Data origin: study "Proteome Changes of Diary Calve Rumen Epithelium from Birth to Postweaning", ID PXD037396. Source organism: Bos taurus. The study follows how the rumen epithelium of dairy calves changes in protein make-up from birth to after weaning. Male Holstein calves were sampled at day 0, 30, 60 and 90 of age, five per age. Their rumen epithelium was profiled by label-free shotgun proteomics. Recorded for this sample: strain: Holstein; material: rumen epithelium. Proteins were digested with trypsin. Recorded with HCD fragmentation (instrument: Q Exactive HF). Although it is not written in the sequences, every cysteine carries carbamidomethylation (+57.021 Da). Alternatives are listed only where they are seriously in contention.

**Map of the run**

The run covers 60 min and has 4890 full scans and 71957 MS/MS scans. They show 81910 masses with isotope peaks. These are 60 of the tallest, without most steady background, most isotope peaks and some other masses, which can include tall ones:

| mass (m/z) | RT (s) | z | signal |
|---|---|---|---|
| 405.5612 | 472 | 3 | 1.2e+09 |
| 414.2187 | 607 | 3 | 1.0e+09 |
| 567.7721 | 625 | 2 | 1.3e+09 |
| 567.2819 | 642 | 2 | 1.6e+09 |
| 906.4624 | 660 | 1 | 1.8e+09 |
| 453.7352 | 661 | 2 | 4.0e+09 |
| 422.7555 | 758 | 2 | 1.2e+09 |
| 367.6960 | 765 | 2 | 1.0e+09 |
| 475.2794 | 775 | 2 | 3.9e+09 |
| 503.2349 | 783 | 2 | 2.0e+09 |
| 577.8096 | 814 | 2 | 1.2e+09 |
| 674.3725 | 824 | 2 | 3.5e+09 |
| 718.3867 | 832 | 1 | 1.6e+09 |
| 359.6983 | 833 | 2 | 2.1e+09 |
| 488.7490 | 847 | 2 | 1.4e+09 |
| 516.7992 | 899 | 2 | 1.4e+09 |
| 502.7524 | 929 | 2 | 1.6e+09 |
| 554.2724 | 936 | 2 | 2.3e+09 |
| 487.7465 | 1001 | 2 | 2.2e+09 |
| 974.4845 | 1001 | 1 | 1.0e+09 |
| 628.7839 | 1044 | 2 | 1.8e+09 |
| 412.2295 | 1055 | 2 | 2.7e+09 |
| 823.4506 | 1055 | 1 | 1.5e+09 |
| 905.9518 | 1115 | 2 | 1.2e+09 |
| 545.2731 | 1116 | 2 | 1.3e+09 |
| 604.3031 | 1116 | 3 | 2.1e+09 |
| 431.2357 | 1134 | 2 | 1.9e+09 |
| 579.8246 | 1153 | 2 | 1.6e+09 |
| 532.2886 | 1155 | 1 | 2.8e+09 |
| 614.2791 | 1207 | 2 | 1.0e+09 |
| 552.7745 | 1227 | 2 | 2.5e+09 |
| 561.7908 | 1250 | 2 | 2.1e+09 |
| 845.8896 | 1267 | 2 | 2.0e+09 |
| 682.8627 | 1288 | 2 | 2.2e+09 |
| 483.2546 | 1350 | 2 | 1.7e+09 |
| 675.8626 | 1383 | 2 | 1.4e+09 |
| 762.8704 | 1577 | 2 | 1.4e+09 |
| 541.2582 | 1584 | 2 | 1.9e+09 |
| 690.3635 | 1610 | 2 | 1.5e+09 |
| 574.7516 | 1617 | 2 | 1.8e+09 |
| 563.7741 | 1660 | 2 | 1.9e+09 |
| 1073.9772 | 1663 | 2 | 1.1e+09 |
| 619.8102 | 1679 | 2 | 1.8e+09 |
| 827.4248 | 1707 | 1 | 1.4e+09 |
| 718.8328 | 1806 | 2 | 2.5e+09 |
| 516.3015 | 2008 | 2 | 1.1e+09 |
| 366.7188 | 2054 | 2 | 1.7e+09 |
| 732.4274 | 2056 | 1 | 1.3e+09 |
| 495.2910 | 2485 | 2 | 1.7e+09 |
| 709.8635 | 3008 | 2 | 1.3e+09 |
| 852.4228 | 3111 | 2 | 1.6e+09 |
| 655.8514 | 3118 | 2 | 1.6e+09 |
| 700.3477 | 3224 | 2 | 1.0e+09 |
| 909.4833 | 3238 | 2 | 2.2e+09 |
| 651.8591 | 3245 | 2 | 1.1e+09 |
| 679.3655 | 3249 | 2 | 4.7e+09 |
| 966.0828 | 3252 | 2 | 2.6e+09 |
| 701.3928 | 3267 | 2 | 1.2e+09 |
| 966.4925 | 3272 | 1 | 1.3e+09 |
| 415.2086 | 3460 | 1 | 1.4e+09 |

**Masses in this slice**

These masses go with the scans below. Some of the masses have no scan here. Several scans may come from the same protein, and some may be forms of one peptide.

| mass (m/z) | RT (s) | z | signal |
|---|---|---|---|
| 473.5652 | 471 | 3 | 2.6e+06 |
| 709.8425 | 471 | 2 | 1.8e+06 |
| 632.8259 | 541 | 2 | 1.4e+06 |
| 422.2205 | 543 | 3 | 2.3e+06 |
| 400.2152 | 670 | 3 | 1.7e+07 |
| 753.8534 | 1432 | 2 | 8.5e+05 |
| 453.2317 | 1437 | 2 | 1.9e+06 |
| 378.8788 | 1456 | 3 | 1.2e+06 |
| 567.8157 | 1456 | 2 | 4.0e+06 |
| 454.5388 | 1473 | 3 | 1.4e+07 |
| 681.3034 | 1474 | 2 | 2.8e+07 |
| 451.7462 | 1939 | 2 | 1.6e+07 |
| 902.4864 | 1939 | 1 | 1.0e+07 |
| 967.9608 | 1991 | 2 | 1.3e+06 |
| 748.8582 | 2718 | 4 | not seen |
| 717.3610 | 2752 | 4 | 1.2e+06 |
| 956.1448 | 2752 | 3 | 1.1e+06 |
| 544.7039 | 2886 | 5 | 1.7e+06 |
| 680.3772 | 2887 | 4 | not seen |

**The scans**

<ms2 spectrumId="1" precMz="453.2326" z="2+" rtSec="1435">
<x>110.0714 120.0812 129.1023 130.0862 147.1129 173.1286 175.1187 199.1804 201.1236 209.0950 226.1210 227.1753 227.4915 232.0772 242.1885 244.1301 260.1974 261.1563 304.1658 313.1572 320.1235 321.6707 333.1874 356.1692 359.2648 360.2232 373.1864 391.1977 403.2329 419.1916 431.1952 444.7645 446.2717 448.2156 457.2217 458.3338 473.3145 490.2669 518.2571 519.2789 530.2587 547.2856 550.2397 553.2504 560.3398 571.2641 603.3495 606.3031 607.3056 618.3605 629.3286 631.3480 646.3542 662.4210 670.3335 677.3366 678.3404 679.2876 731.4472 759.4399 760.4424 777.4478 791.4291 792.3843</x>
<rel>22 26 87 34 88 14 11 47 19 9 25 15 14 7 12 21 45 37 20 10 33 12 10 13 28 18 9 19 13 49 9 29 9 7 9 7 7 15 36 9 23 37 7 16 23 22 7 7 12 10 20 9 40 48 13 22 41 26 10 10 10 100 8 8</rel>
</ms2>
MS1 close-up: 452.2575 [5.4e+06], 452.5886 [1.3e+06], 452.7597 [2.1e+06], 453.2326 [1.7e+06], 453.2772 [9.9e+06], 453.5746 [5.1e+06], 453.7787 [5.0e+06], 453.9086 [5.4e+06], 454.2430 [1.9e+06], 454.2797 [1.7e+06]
Peptide call: LIECGWK (near certain)
Annotated peaks:
mz,ion
129.1023,y1-18
130.0862,y1-17
147.1129,y1
199.1804,a2
227.1753,b2
333.1874,y2
373.1864,y3-17
550.2397,y4
679.2876,y5
792.3843,y6

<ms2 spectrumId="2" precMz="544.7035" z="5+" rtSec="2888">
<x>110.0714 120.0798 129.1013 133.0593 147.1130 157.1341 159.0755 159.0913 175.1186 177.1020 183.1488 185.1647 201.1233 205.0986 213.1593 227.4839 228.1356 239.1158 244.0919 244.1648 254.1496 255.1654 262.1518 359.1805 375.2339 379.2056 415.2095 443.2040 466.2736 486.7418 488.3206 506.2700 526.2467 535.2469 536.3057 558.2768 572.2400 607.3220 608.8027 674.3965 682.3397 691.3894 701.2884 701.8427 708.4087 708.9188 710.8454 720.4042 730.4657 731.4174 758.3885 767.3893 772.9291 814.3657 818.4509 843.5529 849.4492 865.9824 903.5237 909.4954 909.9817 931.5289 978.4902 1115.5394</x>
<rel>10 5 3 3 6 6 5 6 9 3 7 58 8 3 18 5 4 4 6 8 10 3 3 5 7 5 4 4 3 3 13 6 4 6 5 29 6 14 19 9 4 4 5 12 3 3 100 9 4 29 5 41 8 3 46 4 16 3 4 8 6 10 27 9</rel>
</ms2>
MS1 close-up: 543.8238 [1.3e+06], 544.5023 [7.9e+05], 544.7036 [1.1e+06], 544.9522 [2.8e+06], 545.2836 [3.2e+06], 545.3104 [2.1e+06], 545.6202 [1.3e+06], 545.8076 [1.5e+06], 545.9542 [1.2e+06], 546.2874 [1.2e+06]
Peptide call: LQHLQAPLSWELVRPHIYGYAVK picked at isotope +1 (very likely)
Annotated peaks:
mz,ion
110.0714,imm(H)
129.1013,y1-18
147.1130,y1
159.0913,imm(W)
379.2056,b3
691.3894,b6
708.4087,y12(2+)
772.9291,y13(2+)
865.9824,y14(2+)
909.4954,y15(2+)

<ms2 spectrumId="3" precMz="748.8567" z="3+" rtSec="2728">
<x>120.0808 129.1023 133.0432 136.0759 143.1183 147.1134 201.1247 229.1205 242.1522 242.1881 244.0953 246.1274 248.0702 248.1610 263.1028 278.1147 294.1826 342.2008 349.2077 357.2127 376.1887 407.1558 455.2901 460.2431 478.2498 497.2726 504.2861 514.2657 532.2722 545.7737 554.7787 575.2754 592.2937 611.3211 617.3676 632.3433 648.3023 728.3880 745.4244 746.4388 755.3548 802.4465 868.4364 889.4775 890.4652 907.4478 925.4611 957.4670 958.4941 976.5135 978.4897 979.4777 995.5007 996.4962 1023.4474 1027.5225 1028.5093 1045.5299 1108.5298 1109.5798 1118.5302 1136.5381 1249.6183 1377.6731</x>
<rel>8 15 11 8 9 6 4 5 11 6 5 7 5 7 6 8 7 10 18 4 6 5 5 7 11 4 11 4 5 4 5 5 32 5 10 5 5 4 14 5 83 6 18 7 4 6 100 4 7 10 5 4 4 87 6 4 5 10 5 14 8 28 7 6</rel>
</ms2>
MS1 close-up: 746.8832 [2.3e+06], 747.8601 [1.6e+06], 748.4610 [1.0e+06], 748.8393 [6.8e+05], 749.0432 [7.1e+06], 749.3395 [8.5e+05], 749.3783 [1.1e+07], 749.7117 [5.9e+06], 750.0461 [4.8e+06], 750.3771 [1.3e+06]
Peptide call: none found
Seems to contain ions of: IKDFLQGSSCIAGIYNETTK (3+), giving y1 147.1134, b2 242.1881, y2 248.1610, y3 349.2077, b3 357.2127, y4 478.2498, y5 592.2937, b5 617.3676, b6 745.4244, y6 755.3548, b7 802.4465, y7 868.4364, b8 889.4775, y8 925.4611, b9 976.5135, y9 996.4962, y10 1109.5798, b10 1136.5381, b11 1249.6183

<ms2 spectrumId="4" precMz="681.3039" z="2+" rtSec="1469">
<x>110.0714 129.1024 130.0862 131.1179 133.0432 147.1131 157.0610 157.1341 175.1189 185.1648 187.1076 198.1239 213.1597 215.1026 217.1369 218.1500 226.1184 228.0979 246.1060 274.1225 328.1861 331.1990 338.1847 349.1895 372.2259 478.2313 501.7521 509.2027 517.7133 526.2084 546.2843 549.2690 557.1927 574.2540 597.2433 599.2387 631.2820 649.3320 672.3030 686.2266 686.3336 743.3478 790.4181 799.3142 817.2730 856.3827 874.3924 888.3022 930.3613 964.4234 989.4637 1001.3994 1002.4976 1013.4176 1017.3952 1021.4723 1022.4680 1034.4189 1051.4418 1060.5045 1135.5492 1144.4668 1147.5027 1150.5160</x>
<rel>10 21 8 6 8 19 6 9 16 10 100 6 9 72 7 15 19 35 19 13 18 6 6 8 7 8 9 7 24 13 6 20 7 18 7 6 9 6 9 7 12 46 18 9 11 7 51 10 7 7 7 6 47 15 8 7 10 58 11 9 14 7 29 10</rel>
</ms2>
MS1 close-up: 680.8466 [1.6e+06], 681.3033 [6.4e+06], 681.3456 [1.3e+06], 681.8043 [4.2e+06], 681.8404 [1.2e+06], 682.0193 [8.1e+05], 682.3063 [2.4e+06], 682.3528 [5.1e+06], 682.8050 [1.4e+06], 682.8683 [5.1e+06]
Peptide call: DVLCMGHAEMAK (near certain)
Annotated peaks:
mz,ion
110.0714,imm(H)
129.1024,y1-18
130.0862,y1-17
133.0432,imm(C(cam))
147.1131,y1
185.1648,int VL-28
187.1076,a2
213.1597,int VL
215.1026,b2
218.1500,y2
274.1225,int LC
328.1861,b3
349.1895,y3
478.2313,y4
509.2027,y9-17(2+)
517.7133,y9(2+)
549.2690,y5
574.2540,y10(2+)
599.2387,b11-18(2+)
672.3030,precursor-18(2+)
686.3336,y6
743.3478,y7
856.3827,y8-18
874.3924,y8
1013.4176,b9
1017.3952,y9-17
1034.4189,y9
1144.4668,b10
1147.5027,y10

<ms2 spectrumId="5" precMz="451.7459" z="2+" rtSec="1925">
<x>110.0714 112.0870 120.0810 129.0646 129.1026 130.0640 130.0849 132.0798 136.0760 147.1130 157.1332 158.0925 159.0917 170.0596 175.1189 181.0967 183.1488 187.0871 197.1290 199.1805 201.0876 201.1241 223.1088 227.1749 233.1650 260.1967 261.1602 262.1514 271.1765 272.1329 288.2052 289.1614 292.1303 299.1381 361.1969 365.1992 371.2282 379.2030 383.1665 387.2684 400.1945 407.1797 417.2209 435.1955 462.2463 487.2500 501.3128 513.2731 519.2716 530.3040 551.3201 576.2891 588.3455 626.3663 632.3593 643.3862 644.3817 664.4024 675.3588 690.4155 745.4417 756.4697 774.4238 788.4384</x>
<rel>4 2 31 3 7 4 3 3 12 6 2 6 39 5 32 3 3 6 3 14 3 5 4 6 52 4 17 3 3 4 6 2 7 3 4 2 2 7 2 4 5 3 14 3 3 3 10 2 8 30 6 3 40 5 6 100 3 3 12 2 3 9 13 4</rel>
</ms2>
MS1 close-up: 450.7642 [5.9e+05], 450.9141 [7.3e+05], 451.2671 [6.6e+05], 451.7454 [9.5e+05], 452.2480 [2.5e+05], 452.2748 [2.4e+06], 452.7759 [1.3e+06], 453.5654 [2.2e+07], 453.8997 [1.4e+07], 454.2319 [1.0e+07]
Peptide call: GAWSNVLR (very likely)
Annotated peaks:
mz,ion
112.0870,imm(R-17)
129.0646,b2
158.0925,y1-17
159.0917,imm(W)
175.1189,y1
271.1765,y2-17
288.2052,y2
379.2030,y6-17(2+)
387.2684,y3
501.3128,y4
588.3455,y5
774.4238,y6
Probably co-isolated: FILIQNR (2+), giving b2 261.1602, y2 289.1614, y3 417.2209, y4 530.3040, y5 643.3862, y6 756.4697

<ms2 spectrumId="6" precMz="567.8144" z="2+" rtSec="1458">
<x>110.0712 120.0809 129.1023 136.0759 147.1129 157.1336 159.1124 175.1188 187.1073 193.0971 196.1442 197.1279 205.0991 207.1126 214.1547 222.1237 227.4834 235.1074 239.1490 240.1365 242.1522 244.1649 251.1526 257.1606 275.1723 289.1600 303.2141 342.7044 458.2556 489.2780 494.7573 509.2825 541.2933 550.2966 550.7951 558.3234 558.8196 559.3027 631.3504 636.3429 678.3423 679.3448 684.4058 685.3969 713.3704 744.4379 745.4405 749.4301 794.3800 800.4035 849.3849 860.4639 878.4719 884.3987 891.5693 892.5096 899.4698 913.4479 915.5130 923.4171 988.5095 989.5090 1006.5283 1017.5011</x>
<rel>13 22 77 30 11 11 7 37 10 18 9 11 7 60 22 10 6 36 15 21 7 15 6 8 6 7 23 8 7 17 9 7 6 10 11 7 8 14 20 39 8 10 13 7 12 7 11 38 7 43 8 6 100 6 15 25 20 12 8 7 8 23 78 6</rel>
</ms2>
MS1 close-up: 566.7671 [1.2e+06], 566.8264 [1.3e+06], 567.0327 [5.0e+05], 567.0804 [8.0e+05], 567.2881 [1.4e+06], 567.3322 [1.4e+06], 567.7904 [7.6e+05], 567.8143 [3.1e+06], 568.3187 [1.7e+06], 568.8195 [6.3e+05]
Peptide call: KQELFSNLR (near certain)
Annotated peaks:
mz,ion
120.0809,imm(F)
175.1188,y1
239.1490,b2-18
240.1365,b2-17
257.1606,b2
489.2780,y4
559.3027,precursor-17(2+)
636.3429,y5
749.4301,y6
860.4639,y7-18
878.4719,y7
989.5090,y8-17
1006.5283,y8

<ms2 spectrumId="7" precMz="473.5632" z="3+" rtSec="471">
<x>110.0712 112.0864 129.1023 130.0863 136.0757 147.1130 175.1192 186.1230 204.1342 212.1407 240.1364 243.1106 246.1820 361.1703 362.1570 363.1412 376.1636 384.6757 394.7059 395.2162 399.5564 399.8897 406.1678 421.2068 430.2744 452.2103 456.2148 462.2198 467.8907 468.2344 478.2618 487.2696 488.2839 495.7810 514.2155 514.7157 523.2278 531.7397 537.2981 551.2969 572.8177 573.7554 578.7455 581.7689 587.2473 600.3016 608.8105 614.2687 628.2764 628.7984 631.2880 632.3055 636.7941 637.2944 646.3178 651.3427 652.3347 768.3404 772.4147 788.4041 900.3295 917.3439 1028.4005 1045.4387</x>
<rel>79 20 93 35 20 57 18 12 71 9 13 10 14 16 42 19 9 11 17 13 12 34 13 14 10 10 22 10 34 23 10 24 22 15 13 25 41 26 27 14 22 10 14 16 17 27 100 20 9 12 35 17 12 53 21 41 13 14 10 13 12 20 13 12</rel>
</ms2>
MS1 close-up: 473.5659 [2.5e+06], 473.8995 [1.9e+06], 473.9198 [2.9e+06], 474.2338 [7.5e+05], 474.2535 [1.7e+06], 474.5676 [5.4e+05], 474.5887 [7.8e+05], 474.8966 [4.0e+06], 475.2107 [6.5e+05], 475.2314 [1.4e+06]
Peptide call: KQCVDHYNQVK (near certain)
Annotated peaks:
mz,ion
110.0712,imm(H)
129.1023,y1-18
130.0863,y1-17
136.0757,imm(Y)
147.1130,y1
240.1364,b2-17
243.1106,int NQ
246.1820,y2
376.1636,b6-17(2+)
384.6757,b6(2+)
394.7059,y6(2+)
467.8907,precursor-17(3+)
488.2839,y4
514.2155,b8-18(2+)
514.7157,b8-17(2+)
523.2278,b8(2+)
578.7455,b9-17(2+)
581.7689,y9(2+)
614.2687,b5-17
628.2764,b10-17(2+)
631.2880,b5
636.7941,b10(2+)
637.2944,y10-17(2+)
651.3427,y5
768.3404,b6
788.4041,y6
1045.4387,b8

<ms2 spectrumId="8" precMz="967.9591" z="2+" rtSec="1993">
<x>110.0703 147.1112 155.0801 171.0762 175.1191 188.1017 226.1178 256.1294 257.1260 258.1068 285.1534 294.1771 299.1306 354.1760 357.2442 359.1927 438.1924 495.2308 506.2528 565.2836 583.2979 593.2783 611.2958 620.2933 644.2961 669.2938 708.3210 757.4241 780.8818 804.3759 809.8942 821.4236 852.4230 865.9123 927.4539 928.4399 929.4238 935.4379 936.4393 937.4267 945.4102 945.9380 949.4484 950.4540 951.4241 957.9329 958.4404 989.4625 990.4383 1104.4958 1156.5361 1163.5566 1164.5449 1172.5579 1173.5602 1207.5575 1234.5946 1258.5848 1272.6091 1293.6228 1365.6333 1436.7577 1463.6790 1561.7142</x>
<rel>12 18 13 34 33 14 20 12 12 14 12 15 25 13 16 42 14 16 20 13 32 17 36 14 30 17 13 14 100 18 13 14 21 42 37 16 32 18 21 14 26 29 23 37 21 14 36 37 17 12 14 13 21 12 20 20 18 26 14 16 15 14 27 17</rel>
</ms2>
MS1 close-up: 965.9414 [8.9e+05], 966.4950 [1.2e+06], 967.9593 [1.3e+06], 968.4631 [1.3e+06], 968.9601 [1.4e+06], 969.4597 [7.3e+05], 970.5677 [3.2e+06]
Peptide call: TPQQNSASQQMLNFPDK picked at isotope +1 (likely)
Annotated peaks:
mz,ion
147.1112,y1
359.1927,y3
438.1924,b4-17
506.2528,y4
620.2933,y5
804.3759,y14(2+)
958.4404,precursor-18(2+)
1207.5575,y10
1365.6333,y12

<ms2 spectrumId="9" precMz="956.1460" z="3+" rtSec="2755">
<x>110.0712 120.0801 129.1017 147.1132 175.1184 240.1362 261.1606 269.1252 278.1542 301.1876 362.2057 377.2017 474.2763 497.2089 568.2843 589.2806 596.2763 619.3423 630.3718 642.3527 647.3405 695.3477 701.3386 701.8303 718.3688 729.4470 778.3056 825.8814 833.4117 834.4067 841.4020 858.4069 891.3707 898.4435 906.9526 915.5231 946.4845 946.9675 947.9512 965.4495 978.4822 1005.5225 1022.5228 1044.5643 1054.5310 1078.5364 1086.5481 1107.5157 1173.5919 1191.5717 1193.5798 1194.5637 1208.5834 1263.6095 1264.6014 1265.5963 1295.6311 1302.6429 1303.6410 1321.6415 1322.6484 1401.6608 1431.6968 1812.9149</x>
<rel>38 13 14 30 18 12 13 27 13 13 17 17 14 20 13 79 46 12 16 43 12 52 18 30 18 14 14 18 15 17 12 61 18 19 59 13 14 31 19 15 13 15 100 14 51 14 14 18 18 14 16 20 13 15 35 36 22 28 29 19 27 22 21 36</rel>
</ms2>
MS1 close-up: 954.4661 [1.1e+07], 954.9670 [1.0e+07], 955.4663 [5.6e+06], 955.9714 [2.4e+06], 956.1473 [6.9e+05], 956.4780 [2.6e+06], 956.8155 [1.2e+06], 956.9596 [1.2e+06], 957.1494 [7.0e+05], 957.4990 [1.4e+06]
Peptide call: NSASHVVYPVPGNLEEEEWVRPVMK (near certain)
Annotated peaks:
mz,ion
110.0712,imm(H)
129.1017,y1-18
147.1132,y1
269.1252,int PGN
278.1542,y2
362.2057,int VVY
474.2763,y4
497.2089,b5
568.2843,a6
596.2763,b6
630.3718,y5
695.3477,b7
718.3688,b14(2+)
729.4470,y6
858.4069,b8
898.4435,y15-17(2+)
906.9526,y15(2+)
915.5231,y7
1044.5643,y8
1054.5310,b10
1086.5481,y18(2+)
1173.5919,y9
1191.5717,b12-17
1208.5834,b12
1302.6429,y10
1303.6410,y10 13C
1322.6484,b13
1431.6968,y11
1812.9149,y15

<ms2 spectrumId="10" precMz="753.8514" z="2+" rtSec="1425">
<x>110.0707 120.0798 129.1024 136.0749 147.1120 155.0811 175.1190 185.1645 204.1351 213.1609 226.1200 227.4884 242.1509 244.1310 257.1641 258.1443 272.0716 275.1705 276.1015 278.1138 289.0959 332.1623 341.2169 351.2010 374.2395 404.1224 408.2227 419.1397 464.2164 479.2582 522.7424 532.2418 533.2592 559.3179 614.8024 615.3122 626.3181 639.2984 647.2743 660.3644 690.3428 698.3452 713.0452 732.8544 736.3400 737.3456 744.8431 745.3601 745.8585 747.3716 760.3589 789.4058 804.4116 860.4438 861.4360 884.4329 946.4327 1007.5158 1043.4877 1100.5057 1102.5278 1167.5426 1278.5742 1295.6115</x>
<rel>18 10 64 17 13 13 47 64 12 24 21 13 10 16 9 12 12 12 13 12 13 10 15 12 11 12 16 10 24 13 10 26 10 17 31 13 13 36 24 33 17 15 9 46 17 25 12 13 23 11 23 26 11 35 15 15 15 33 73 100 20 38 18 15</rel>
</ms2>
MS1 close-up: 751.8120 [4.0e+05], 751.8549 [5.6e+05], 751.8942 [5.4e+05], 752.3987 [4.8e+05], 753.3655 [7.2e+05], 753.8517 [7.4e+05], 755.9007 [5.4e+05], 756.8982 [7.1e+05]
Peptide call: YDKGPWLDQNDR (near certain)
Annotated peaks:
mz,ion
136.0749,imm(Y)
175.1190,y1
464.2164,b4
532.2418,y4
614.8024,y10(2+)
647.2743,y5
744.8431,precursor-18(2+)
760.3589,y6
860.4438,b7
946.4327,y7
1043.4877,y8
1100.5057,y9

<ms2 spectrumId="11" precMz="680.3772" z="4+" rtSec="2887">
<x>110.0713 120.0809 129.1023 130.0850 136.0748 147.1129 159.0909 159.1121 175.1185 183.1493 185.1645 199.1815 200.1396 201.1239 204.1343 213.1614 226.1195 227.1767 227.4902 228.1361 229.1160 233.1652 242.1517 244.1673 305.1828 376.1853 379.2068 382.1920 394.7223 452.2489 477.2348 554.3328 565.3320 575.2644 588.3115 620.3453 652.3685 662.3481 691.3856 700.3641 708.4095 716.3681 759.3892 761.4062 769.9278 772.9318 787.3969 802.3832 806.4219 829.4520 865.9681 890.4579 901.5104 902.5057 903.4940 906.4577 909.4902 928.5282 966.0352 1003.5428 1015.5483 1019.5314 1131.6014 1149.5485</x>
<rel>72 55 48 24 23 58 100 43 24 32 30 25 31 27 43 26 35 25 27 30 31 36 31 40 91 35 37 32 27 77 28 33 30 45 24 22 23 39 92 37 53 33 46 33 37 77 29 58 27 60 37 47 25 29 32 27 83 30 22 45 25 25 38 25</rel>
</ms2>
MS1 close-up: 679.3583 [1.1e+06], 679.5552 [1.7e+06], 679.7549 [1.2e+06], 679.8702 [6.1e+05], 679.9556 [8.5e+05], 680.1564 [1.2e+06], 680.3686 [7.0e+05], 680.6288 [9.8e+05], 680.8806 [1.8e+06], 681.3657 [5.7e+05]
Peptide call: LQHLQAPLSWELVRPHIYGYAVK (near certain)
Annotated peaks:
mz,ion
110.0713,imm(H)
129.1023,y1-18
130.0850,y1-17
136.0748,imm(Y)
147.1129,y1
159.0909,imm(W)
159.1121,y3(2+)
242.1517,b2
379.2068,b3
394.7223,b7(2+)
620.3453,b5
691.3856,b6
700.3641,y6
708.4095,y12(2+)
772.9318,y13(2+)
865.9681,y14(2+)
901.5104,b8
909.4902,y15(2+)
966.0352,y16(2+)

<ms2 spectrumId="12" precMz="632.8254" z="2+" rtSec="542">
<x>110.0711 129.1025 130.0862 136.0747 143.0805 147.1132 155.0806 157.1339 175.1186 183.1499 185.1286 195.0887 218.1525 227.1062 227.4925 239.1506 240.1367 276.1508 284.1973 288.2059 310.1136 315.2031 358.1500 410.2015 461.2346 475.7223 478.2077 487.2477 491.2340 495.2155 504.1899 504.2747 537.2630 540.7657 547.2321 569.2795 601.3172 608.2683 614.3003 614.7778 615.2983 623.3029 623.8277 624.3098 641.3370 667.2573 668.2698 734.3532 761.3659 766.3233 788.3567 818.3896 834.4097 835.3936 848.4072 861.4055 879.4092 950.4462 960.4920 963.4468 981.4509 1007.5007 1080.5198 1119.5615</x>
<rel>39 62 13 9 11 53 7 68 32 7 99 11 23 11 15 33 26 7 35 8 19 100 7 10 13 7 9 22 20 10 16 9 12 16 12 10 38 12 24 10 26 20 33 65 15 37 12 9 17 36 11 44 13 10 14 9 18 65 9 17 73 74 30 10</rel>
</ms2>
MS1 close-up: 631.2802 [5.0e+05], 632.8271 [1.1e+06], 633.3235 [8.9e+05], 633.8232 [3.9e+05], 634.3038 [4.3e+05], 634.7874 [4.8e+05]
Peptide call: ALVYGHHGDPAK (near certain)
Annotated peaks:
mz,ion
110.0711,imm(H)
129.1025,y1-18
130.0862,y1-17
136.0747,imm(Y)
147.1132,y1
157.1339,a2
185.1286,b2
195.0887,int GH
218.1525,y2
284.1973,b3
310.1136,int HGD
315.2031,y3
358.1500,int YGH
475.7223,b9(2+)
487.2477,y5
491.2340,y9(2+)
504.2747,b5
540.7657,y10(2+)
623.8277,precursor-18(2+)
624.3098,y6
641.3370,b6
761.3659,y7
818.3896,y8
950.4462,b9
963.4468,y9-18
981.4509,y9
1080.5198,y10

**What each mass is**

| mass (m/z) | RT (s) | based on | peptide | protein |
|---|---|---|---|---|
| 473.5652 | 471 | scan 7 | KQCVDHYNQVK | NDUFA10 |
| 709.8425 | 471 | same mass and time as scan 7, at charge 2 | KQCVDHYNQVK | NDUFA10 |
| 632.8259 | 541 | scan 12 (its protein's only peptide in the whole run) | ALVYGHHGDPAK | MECR (rests on one peptide) |
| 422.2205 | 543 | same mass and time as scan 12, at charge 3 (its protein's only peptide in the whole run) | ALVYGHHGDPAK | MECR (rests on one peptide) |
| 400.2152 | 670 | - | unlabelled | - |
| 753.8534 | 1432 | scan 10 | YDKGPWLDQNDR | NDUFA10 |
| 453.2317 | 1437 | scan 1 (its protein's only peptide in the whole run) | LIECGWK | ENY2 (rests on one peptide) |
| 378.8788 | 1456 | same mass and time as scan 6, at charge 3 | KQELFSNLR | METTL7A |
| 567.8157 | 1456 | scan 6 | KQELFSNLR | METTL7A |
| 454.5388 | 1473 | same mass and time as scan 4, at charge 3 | DVLCMGHAEMAK | PGD |
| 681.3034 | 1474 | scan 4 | DVLCMGHAEMAK | PGD |
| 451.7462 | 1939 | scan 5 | GAWSNVLR | SLC25A5 (or a close relative) |
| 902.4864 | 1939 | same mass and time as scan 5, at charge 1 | GAWSNVLR | SLC25A5 (or a close relative) |
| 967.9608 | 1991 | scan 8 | TPQQNSASQQMLNFPDK picked at isotope +1 (uncertain) | SMARCC2, if the peptide is right |
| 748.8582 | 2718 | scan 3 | unlabelled | - |
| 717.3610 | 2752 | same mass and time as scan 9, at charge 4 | NSASHVVYPVPGNLEEEEWVRPVMK | SMARCC2 |
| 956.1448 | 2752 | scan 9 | NSASHVVYPVPGNLEEEEWVRPVMK | SMARCC2 |
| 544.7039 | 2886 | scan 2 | LQHLQAPLSWELVRPHIYGYAVK picked at isotope +1 | METTL7A |
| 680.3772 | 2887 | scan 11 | LQHLQAPLSWELVRPHIYGYAVK | METTL7A |

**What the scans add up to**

- Scans 2, 6 and 11: 2 peptides of Methyltransferase like 7A (METTL7A, Q3MHK8). These scans cover residues 55-63 and 222-244 of its 244 residues.
- Scans 7 and 10: 2 peptides of NADH dehydrogenase [ubiquinone] 1 alpha subcomplex subunit 10, mitochondrial (NDUFA10, P34942). These scans cover residues 169-179 and 266-277 of its 343 residues.